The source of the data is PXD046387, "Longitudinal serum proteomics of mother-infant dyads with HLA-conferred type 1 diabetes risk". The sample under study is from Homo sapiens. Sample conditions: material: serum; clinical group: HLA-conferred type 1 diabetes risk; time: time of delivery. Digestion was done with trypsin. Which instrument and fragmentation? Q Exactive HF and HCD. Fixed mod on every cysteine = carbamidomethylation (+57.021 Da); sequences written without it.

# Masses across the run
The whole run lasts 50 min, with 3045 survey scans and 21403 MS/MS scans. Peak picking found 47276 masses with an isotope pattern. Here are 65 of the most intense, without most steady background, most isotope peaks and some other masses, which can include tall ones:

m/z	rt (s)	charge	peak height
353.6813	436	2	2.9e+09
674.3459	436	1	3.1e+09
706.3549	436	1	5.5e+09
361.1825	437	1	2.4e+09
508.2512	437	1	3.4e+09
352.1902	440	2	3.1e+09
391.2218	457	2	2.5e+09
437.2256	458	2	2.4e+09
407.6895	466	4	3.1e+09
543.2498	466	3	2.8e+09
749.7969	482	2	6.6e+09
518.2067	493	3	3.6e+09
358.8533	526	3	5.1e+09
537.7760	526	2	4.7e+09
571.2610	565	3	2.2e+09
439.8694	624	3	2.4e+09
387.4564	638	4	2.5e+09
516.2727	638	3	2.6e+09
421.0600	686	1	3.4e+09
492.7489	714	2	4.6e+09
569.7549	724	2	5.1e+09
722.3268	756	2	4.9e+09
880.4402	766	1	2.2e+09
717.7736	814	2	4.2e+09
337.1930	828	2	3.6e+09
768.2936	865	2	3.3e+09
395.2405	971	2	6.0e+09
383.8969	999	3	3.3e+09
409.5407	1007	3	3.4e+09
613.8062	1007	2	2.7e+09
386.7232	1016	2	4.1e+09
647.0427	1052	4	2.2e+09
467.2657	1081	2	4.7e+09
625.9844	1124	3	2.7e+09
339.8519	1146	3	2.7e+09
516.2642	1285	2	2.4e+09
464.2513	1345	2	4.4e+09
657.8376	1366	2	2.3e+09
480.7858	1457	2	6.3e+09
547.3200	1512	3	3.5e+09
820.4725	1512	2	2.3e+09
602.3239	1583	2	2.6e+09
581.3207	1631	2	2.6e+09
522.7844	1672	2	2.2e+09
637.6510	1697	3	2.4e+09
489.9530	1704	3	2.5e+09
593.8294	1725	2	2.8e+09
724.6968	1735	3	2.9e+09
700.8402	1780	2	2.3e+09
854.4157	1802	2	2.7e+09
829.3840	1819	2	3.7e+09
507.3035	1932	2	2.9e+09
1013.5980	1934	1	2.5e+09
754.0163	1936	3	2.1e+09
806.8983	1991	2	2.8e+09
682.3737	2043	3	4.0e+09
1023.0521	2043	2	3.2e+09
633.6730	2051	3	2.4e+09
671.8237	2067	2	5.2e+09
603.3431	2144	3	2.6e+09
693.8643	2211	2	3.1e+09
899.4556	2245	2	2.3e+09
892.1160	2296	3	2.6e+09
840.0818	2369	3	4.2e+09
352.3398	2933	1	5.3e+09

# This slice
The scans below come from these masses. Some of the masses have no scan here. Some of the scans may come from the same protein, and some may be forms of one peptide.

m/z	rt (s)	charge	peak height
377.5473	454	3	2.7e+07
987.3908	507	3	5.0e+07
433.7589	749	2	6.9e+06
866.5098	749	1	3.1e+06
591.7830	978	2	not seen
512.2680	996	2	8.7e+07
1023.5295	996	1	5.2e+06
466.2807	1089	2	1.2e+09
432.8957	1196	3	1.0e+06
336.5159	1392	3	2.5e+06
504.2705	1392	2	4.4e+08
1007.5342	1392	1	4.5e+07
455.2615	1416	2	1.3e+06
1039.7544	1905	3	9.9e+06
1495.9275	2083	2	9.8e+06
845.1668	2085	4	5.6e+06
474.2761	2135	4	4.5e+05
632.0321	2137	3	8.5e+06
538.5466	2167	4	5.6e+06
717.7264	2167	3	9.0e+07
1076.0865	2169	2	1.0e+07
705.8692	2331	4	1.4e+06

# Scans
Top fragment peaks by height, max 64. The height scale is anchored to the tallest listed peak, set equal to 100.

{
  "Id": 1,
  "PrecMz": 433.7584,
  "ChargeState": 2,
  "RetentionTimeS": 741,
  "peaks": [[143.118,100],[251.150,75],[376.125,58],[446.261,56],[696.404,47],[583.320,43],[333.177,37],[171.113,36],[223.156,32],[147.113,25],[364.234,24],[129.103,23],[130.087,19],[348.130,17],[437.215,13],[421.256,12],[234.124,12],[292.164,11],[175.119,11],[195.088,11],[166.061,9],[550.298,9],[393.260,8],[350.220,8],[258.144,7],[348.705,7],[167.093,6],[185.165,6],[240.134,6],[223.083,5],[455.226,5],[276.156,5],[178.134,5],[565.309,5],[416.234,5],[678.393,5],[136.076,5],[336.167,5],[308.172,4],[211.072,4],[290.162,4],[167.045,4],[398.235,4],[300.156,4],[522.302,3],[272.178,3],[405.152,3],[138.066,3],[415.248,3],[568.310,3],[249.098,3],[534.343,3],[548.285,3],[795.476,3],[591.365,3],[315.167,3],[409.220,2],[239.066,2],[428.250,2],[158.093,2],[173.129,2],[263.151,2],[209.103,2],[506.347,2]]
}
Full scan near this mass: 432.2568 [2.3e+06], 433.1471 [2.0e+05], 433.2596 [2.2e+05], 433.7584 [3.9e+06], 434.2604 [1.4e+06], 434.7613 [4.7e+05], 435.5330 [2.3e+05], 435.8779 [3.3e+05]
Peptide call: AVLHIGEK (0.99)
From: Thyroxine-binding globulin (SERPINA7, P05543)
Interpreted peaks: [(129.10, "y1-H2O"), (130.09, "y1-NH3"), (143.12, "a2"), (147.11, "y1"), (171.11, "b2"), (223.16, "internal LH-CO"), (251.15, "internal LH"), (258.14, "y2-H2O"), (276.16, "y2"), (292.16, "y5++"), (300.16, "internal IGE"), (308.17, "internal HIG"), (315.17, "y3-H2O"), (333.18, "y3"), (348.71, "y6++"), (350.22, "internal VLH"), (364.23, "internal LHI"), (393.26, "a4"), (421.26, "b4"), (428.25, "y4-H2O"), (437.22, "internal HIGE"), (446.26, "y4"), (506.35, "a5"), (534.34, "b5"), (565.31, "y5-H2O"), (583.32, "y5"), (591.37, "b6"), (678.39, "y6-H2O"), (696.40, "y6"), (795.48, "y7")]

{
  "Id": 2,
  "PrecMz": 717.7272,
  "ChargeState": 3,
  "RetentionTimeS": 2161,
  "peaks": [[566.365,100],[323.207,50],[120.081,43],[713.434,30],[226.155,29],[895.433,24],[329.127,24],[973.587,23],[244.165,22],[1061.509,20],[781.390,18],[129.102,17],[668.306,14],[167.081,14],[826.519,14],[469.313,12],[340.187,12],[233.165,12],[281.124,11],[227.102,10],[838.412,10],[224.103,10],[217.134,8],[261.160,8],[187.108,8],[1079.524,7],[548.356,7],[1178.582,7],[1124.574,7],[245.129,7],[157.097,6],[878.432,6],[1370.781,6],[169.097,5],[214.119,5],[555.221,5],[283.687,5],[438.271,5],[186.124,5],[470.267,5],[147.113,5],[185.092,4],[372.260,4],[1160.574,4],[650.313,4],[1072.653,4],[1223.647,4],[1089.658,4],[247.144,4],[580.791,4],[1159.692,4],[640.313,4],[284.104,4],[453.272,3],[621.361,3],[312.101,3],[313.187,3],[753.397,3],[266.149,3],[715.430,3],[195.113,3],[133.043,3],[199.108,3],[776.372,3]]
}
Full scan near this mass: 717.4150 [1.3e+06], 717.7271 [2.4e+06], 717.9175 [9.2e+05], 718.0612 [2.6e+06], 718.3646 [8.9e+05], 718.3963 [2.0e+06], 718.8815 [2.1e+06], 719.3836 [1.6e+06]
Peptide call: CPAPELLGGPSVFLFPPKPK (0.98)
From: Immunoglobulin gamma-1 heavy chain (P0DOX5) (or a close relative)
Interpreted peaks: [(120.08, "imm F"), (129.10, "y1-H2O"), (133.04, "a1"), (147.11, "y1"), (157.10, "internal PS-CO"), (167.08, "internal PS-H2O"), (169.10, "internal PA"), (185.09, "internal PS"), (187.11, "internal SV"), (195.11, "internal PP"), (199.11, "internal PE-CO"), (217.13, "internal FP-CO"), (226.16, "y2-H2O"), (227.10, "internal PE"), (233.17, "internal FL-CO"), (244.17, "y2"), (245.13, "internal FP"), (247.14, "internal VF"), (261.16, "internal FL"), (266.15, "internal PAP"), (283.69, "y5++"), (323.21, "internal PPK"), (329.13, "b3"), (340.19, "internal PEL"), (372.26, "y3"), (453.27, "internal PELL"), (469.31, "y4"), (555.22, "b5"), (566.37, "y5"), (621.36, "internal PAPELL"), (640.31, "a6"), (668.31, "b6"), (713.43, "y6"), (753.40, "a7"), (781.39, "b7"), (826.52, "y7"), (838.41, "b8"), (895.43, "b9"), (973.59, "y8"), (1061.51, "b11-H2O"), (1072.65, "y9"), (1079.52, "b11"), (1159.69, "y10"), (1160.57, "b12-H2O"), (1178.58, "b12"), (1370.78, "y13")]

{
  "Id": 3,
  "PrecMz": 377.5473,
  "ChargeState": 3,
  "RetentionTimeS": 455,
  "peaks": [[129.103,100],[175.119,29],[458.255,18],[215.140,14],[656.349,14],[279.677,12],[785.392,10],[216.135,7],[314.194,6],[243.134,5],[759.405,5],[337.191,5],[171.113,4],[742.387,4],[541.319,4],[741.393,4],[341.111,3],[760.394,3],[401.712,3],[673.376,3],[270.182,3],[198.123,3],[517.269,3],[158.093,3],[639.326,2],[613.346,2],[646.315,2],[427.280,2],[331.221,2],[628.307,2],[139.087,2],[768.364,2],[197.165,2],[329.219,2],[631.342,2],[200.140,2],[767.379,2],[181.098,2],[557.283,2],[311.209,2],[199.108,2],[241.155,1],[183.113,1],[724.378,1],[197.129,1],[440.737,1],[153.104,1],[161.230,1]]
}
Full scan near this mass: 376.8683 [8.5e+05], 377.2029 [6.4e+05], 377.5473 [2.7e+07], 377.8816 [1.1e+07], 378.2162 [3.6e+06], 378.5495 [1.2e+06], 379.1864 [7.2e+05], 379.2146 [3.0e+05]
Peptide call: KELSRVDQR (0.90)
From: Pre-rRNA-processing protein TSR1 homolog (TSR1, Q2NL82)
Interpreted peaks: [(158.09, "y1-NH3"), (175.12, "y1"), (337.19, "y5++"), (458.26, "b4"), (517.27, "y4"), (656.35, "y5-NH3"), (673.38, "y5"), (742.39, "y6-H2O"), (760.39, "y6")]

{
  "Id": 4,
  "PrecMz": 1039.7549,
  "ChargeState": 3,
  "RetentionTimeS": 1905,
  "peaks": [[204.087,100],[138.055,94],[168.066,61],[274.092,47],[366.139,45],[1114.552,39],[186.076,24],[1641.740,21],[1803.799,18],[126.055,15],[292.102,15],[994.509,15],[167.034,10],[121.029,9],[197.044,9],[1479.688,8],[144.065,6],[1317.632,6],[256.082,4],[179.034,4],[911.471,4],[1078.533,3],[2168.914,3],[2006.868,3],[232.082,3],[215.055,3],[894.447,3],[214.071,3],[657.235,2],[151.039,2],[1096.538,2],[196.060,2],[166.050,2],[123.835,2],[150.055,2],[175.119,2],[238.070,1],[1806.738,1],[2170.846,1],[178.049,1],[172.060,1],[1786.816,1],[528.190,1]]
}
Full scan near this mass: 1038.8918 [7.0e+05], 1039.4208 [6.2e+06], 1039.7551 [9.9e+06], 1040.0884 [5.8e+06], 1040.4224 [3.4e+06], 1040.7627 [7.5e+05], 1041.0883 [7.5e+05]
Peptide call: none found

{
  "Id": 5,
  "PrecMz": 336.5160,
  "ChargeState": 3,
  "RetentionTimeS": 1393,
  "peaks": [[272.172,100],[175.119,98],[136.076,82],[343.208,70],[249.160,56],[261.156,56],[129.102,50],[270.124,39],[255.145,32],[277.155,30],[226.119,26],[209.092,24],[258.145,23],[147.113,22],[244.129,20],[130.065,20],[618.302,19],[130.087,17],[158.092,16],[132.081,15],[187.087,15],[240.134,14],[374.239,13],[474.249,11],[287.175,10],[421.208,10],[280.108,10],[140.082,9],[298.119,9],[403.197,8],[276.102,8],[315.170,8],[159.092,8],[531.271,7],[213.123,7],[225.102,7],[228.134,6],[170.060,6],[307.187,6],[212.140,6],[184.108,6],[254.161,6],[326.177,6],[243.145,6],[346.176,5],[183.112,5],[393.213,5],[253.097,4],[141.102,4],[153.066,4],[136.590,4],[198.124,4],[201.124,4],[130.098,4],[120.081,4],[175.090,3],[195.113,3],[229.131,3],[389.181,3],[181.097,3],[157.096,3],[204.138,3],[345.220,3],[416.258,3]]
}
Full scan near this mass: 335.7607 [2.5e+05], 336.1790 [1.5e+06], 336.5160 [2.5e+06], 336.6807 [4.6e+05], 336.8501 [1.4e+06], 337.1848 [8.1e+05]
Peptide call: IYISGMAPR (0.99)
From: Vitronectin (VTN, P04004)
Interpreted peaks: [(136.08, "imm Y"), (136.59, "y2++"), (158.09, "y1-NH3"), (175.12, "y1"), (183.11, "internal IS-H2O"), (201.12, "internal IS"), (240.13, "internal ISG-H2O"), (249.16, "a2"), (254.16, "y2-H2O"), (255.15, "y2-NH3"), (258.15, "internal ISG"), (272.17, "y2"), (276.10, "internal SGM"), (277.16, "b2"), (343.21, "y3"), (421.21, "internal YISG"), (474.25, "y4"), (531.27, "y5"), (618.30, "y6")]

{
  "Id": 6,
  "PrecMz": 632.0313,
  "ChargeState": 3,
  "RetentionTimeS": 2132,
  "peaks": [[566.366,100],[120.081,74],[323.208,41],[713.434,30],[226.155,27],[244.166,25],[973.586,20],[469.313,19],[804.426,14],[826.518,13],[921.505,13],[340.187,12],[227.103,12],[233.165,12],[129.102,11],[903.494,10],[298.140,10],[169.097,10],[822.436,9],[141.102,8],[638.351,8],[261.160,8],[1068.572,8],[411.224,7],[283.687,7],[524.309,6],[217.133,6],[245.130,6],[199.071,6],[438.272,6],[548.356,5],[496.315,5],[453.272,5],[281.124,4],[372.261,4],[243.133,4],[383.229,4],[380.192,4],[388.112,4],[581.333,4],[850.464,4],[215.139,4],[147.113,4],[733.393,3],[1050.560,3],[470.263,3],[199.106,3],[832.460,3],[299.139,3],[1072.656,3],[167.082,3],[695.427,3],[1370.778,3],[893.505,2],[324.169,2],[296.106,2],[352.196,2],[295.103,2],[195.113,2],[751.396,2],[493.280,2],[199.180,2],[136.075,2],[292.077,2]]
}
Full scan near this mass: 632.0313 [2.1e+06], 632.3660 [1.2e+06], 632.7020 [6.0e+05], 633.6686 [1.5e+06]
Against scan 2, the neutral mass is about 257.09 Da lighter. Shared peaks include scan 2's y4, y5, y5++, y6, y7, y8, y9 and y13. Shifted by that mass: that scan's b5 to 298.14 (b3 here), b6 to 411.22 (b4 here), b7 to 524.31 (b5 here), b8 to 581.33 (b6 here), b9 to 638.35 (b7 here).
Peptide call: APELLGGPSVFLFPPKPK (0.98)
From: Immunoglobulin gamma-1 heavy chain (P0DOX5) (or a close relative)
Interpreted peaks: [(120.08, "imm F"), (129.10, "y1-H2O"), (141.10, "a2"), (147.11, "y1"), (169.10, "b2"), (195.11, "internal PP"), (199.11, "internal PE-CO"), (215.14, "internal EL-CO"), (217.13, "internal FP-CO"), (226.16, "y2-H2O"), (227.10, "internal PE"), (233.17, "internal FL-CO"), (243.13, "internal EL"), (244.17, "y2"), (245.13, "internal FP"), (261.16, "internal FL"), (283.69, "y5++"), (298.14, "b3"), (323.21, "internal PPK"), (340.19, "internal PEL"), (372.26, "y3"), (383.23, "a4"), (411.22, "b4"), (453.27, "internal PELL"), (469.31, "y4"), (496.32, "a5"), (524.31, "b5"), (566.37, "y5"), (581.33, "b6"), (638.35, "b7"), (713.43, "y6"), (804.43, "b9-H2O"), (822.44, "b9"), (826.52, "y7"), (893.51, "a10"), (903.49, "b10-H2O"), (921.51, "b10"), (973.59, "y8"), (1050.56, "b11-H2O"), (1068.57, "b11"), (1072.66, "y9"), (1370.78, "y13")]

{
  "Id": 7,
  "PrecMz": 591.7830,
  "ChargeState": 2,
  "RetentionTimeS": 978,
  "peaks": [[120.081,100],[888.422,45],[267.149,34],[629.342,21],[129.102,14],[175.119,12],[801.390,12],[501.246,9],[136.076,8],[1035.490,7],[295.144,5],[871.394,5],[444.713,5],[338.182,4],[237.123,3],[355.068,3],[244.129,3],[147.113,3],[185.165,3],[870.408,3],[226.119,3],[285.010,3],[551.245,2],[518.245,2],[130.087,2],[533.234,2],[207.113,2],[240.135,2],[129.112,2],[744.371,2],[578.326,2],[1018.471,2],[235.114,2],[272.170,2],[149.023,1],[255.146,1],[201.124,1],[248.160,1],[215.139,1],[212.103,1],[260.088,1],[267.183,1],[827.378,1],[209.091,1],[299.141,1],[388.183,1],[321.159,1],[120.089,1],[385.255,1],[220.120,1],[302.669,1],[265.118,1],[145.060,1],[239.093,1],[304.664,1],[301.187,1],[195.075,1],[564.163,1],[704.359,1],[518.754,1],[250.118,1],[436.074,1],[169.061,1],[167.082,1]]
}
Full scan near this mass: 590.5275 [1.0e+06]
Peptide call: FFSGDKYYR (0.99)
From: Vitronectin (VTN, P04004)
Interpreted peaks: [(120.08, "imm F"), (129.11, "imm R"), (136.08, "imm Y"), (145.06, "internal SG"), (175.12, "y1"), (244.13, "internal DK"), (260.09, "internal SGD"), (267.15, "a2"), (295.14, "b2"), (321.16, "y2-NH3"), (338.18, "y2"), (388.18, "internal SGDK"), (444.71, "y7++"), (501.25, "y3"), (518.25, "y8++"), (629.34, "y4"), (744.37, "y5"), (801.39, "y6"), (827.38, "b7-H2O"), (870.41, "y7-H2O"), (871.39, "y7-NH3"), (888.42, "y7"), (1018.47, "y8-NH3"), (1035.49, "y8")]

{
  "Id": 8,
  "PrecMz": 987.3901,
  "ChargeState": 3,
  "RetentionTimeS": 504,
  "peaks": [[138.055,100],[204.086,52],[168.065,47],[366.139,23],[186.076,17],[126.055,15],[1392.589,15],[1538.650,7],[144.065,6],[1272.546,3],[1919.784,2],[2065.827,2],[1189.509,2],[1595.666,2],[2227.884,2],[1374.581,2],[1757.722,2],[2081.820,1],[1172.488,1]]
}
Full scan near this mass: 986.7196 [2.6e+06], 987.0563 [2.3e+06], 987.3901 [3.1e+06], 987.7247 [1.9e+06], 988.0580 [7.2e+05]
Peptide call: not identified

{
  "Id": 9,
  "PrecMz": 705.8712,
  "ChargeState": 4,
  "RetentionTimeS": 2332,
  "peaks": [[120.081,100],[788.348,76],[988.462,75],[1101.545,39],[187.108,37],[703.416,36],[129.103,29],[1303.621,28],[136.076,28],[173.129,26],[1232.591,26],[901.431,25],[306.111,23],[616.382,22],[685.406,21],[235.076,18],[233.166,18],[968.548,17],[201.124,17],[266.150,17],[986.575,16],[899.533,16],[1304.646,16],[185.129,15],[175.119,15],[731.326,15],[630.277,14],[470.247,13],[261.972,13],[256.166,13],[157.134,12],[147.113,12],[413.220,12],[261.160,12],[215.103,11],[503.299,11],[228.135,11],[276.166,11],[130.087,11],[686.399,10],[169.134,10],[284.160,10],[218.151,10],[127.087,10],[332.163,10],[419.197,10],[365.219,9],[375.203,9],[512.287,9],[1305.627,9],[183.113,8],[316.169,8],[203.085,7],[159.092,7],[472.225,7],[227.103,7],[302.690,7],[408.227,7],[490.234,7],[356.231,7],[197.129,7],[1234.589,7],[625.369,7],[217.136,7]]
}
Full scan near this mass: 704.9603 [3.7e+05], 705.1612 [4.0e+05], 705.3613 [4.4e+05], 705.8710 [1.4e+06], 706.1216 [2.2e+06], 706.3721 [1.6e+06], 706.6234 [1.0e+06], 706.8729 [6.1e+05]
Peptide call: KNIFISPVSISM[Oxidation]ALAMLSLGTCGHTR (0.98)
From: Corticosteroid-binding globulin (SERPINA6, P08185)
Interpreted peaks: [(120.08, "imm F"), (157.13, "internal AL-CO"), (169.13, "internal PV-CO"), (173.13, "internal IS-CO"), (175.12, "y1"), (183.11, "internal IS-H2O"), (185.13, "internal AL"), (187.11, "internal VS"), (197.13, "internal PV"), (201.12, "internal IS"), (203.09, "internal AM"), (228.14, "internal NI"), (233.17, "internal IF-CO"), (235.08, "internal SM[Oxidation]"), (256.17, "internal ALA"), (261.16, "internal IF"), (266.15, "internal SPV-H2O"), (276.17, "y2"), (284.16, "internal SPV"), (306.11, "internal SM[Oxidation]A"), (316.17, "internal LAM"), (332.16, "internal M[Oxidation]AL"), (356.23, "b3"), (375.20, "internal NIF"), (413.22, "y3"), (419.20, "internal ISM[Oxidation]A"), (470.25, "y4"), (503.30, "b4"), (616.38, "b5"), (630.28, "y5"), (685.41, "b6-H2O"), (703.42, "b6"), (731.33, "y6"), (788.35, "y7"), (899.53, "b8"), (901.43, "y8"), (968.55, "b9-H2O"), (986.58, "b9"), (988.46, "y9"), (1101.55, "y10"), (1232.59, "y11"), (1303.62, "y12")]

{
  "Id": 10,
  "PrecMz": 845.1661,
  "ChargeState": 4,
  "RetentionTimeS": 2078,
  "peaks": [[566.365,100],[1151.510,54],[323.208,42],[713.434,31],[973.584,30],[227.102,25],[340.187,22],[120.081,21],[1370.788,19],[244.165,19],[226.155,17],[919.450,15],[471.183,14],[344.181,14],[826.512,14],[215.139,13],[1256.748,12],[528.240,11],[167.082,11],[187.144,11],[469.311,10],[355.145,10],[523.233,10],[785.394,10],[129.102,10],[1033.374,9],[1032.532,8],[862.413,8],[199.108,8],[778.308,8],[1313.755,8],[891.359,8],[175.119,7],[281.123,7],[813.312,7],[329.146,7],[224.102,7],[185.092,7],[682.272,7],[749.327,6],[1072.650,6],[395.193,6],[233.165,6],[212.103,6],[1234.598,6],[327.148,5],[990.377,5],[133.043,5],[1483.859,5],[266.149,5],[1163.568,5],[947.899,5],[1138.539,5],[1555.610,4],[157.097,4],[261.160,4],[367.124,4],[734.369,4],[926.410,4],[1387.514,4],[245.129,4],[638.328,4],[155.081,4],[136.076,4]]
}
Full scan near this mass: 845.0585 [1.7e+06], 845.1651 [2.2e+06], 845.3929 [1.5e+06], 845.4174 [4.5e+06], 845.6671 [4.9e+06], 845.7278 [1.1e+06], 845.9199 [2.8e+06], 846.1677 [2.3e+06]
Against scan 2, the neutral mass is about 1226.48 Da heavier. Recurring here: that scan's y2, y4, y5, y6, y7, y8, y9 and y13. Moved by the same mass: scan 2's b3 to 1555.61 (b13 here).
Peptide call: [Carbamyl]-SCDKTHTCPPCPAPELLGGPSVFLFPPKPK (0.75); or SCDK[Carbamyl]THTCPPCPAPELLGGPSVFLFPPKPK (0.10)
Same sequence; the site is what is uncertain.
From: Immunoglobulin gamma-1 heavy chain (P0DOX5) (or a close relative)
Interpreted peaks for the first candidate: [(120.08, "imm F"), (129.10, "y1-H2O"), (133.04, "imm C(cam)"), (155.08, "internal GP"), (157.10, "internal PS-CO"), (167.08, "internal PS-H2O"), (185.09, "internal PS"), (199.11, "internal PE-CO"), (212.10, "internal GGP"), (226.16, "y2-H2O"), (227.10, "internal PE"), (233.17, "internal FL-CO"), (244.17, "y2"), (245.13, "internal FP"), (261.16, "internal FL"), (266.15, "internal PAP"), (323.21, "internal PPK"), (340.19, "internal PEL"), (355.15, "internal CPP"), (395.19, "internal PAPE"), (469.31, "y4"), (523.23, "internal PPCPA"), (566.37, "y5"), (713.43, "y6"), (778.31, "b13++"), (826.51, "y7"), (891.36, "b15++"), (947.90, "b16++"), (973.58, "y8"), (1033.37, "b8"), (1072.65, "y9"), (1256.75, "y11"), (1313.76, "y12"), (1370.79, "y13"), (1387.51, "b11"), (1483.86, "y14"), (1555.61, "b13")]

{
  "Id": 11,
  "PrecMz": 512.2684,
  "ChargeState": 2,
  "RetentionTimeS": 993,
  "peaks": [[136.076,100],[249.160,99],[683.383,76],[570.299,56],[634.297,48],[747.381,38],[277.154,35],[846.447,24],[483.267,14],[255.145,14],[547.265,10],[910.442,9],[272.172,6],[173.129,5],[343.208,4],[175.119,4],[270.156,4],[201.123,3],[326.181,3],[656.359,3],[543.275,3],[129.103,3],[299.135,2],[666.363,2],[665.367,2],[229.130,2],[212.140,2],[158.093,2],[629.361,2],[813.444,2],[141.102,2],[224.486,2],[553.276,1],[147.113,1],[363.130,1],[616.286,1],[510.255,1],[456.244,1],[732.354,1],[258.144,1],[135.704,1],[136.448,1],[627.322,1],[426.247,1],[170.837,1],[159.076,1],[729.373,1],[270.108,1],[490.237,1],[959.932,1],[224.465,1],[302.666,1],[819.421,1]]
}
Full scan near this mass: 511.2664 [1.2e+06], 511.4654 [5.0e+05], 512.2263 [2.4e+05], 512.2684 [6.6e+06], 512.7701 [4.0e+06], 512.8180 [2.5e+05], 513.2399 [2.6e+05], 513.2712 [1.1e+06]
Against scan 5, this peptide measures about 16.00 Da heavier. The peaks in common include scan 5's b2, y1, y2 and y3. Moved by the same mass: scan 5's y5 to 547.27, y6 to 634.30.
Peptide call: IYISGM[Oxidation]APR (0.99)
From: Vitronectin (VTN, P04004)
Interpreted peaks: [(136.08, "imm Y"), (158.09, "y1-NH3"), (173.13, "internal IS-CO"), (175.12, "y1"), (201.12, "internal IS"), (249.16, "a2"), (255.15, "y2-NH3"), (258.14, "internal ISG"), (272.17, "y2"), (277.15, "b2"), (326.18, "y3-NH3"), (343.21, "y3"), (363.13, "internal SGM[Oxidation]A"), (426.25, "y4-CH4SO"), (483.27, "y5-CH4SO"), (547.27, "y5"), (570.30, "y6-CH4SO"), (616.29, "y6-H2O"), (634.30, "y6"), (683.38, "y7-CH4SO"), (729.37, "y7-H2O"), (747.38, "y7"), (846.45, "y8-CH4SO"), (910.44, "y8")]

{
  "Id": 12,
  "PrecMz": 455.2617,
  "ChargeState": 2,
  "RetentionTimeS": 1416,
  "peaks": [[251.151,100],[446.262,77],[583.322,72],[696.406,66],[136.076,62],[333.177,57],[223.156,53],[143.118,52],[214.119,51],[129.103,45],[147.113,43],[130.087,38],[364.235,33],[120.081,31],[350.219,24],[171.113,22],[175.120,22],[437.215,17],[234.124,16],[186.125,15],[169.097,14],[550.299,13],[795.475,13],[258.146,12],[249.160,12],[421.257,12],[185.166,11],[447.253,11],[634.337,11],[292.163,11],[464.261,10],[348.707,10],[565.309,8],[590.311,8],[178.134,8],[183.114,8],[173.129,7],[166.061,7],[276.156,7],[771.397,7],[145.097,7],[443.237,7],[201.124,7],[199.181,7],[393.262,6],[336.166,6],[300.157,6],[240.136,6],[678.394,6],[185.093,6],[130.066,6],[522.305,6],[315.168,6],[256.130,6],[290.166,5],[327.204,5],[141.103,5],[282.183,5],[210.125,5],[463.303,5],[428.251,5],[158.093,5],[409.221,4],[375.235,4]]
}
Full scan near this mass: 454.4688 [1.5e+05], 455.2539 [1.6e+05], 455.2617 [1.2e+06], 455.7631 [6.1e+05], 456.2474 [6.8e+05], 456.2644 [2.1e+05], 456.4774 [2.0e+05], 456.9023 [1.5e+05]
Relative to scan 1, the neutral mass is about 43.01 Da heavier. Shared peaks include scan 1's y2, y3, y4, y5, y5++, y6, y6++ and y7. Shifted by that mass: scan 1's b2 to 214.12, b4 to 464.26.
Peptide call: [Carbamyl]-AVLHIGEK (0.90)
From: Thyroxine-binding globulin (SERPINA7, P05543)
Interpreted peaks: [(129.10, "y1-H2O"), (130.09, "y1-NH3"), (143.12, "internal IG-CO"), (147.11, "y1"), (171.11, "internal IG"), (186.13, "a2"), (214.12, "b2"), (223.16, "internal LH-CO"), (251.15, "internal LH"), (258.15, "y2-H2O"), (276.16, "y2"), (292.16, "y5++"), (300.16, "internal IGE"), (315.17, "y3-H2O"), (327.20, "b3"), (333.18, "y3"), (348.71, "y6++"), (350.22, "internal VLH"), (364.24, "internal LHI"), (421.26, "internal LHIG"), (428.25, "y4-H2O"), (437.22, "internal HIGE"), (446.26, "y4"), (463.30, "internal VLHI"), (464.26, "b4"), (565.31, "y5-H2O"), (583.32, "y5"), (678.39, "y6-H2O"), (696.41, "y6"), (795.48, "y7")]

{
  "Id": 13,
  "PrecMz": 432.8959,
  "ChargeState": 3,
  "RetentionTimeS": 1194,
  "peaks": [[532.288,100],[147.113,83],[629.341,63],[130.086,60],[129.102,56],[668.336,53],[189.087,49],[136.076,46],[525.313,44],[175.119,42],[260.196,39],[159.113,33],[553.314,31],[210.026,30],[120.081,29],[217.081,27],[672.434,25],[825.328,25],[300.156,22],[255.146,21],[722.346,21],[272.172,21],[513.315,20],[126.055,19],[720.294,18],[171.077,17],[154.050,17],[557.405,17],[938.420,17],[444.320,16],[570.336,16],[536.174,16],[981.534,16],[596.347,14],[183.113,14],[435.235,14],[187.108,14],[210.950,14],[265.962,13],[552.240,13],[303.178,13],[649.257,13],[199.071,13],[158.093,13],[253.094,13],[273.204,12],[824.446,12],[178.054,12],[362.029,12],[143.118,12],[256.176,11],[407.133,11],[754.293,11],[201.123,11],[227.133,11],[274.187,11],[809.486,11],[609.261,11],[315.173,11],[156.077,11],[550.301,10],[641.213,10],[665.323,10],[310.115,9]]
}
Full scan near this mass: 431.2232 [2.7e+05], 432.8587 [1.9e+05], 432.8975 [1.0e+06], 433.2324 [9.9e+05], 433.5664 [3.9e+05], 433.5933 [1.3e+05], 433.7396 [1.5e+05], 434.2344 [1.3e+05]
Peptide call: RVD[Dehydrated]TVDPPYPR (0.50); or RVDT[Dehydrated]VDPPYPR (0.25); or RVDTVD[Dehydrated]PPYPR (0.10)
Same sequence; the site is what is uncertain.
From: Vitronectin (VTN, P04004)
Interpreted peaks for the first candidate: [(120.08, "b2-NH3++"), (136.08, "imm Y"), (158.09, "y1-NH3"), (175.12, "y1"), (255.15, "y2-NH3"), (256.18, "b2"), (272.17, "y2"), (315.17, "y5++"), (435.24, "y3"), (525.31, "a5"), (532.29, "y4"), (553.31, "b5"), (629.34, "y5"), (668.34, "b6")]

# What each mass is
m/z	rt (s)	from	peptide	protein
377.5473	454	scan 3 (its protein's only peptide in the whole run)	KELSRVDQR	TSR1 (rests on one peptide)
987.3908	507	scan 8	unknown	-
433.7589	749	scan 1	AVLHIGEK	SERPINA7
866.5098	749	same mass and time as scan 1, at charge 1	AVLHIGEK	SERPINA7
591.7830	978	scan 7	FFSGDKYYR	VTN
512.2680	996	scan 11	IYISGM[Oxidation]APR	VTN
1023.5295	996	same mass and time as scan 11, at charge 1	IYISGM[Oxidation]APR	VTN
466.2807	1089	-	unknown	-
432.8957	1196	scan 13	RVD[Dehydrated]TVDPPYPR (site uncertain)	VTN
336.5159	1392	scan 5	IYISGMAPR	VTN
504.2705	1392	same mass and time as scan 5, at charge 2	IYISGMAPR	VTN
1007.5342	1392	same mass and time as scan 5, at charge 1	IYISGMAPR	VTN
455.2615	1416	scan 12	[Carbamyl]-AVLHIGEK	SERPINA7
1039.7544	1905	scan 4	unknown	-
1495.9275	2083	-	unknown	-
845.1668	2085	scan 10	[Carbamyl]-SCDKTHTCPPCPAPELLGGPSVFLFPPKPK (site uncertain)	Immunoglobulin gamma-1 heavy chain (P0DOX5) (or a close relative)
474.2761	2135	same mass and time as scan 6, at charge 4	APELLGGPSVFLFPPKPK	Immunoglobulin gamma-1 heavy chain (P0DOX5) (or a close relative)
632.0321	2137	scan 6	APELLGGPSVFLFPPKPK	Immunoglobulin gamma-1 heavy chain (P0DOX5) (or a close relative)
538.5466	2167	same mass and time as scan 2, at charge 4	CPAPELLGGPSVFLFPPKPK	Immunoglobulin gamma-1 heavy chain (P0DOX5) (or a close relative)
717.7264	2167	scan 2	CPAPELLGGPSVFLFPPKPK	Immunoglobulin gamma-1 heavy chain (P0DOX5) (or a close relative)
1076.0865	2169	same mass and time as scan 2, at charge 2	CPAPELLGGPSVFLFPPKPK	Immunoglobulin gamma-1 heavy chain (P0DOX5) (or a close relative)
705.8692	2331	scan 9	KNIFISPVSISM[Oxidation]ALAMLSLGTCGHTR	SERPINA6

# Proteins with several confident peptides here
- Scans 2, 6 and 10: 3 peptides of Immunoglobulin gamma-1 heavy chain (P0DOX5). These scans cover residues 221-250 of its 449 residues. Each could also come from a close relative.
- Scans 5, 7, 11 and 13: 3 peptides of Vitronectin (VTN, P04004). These scans cover residues 354-362, 438-446 and 453-463 of its 478 residues.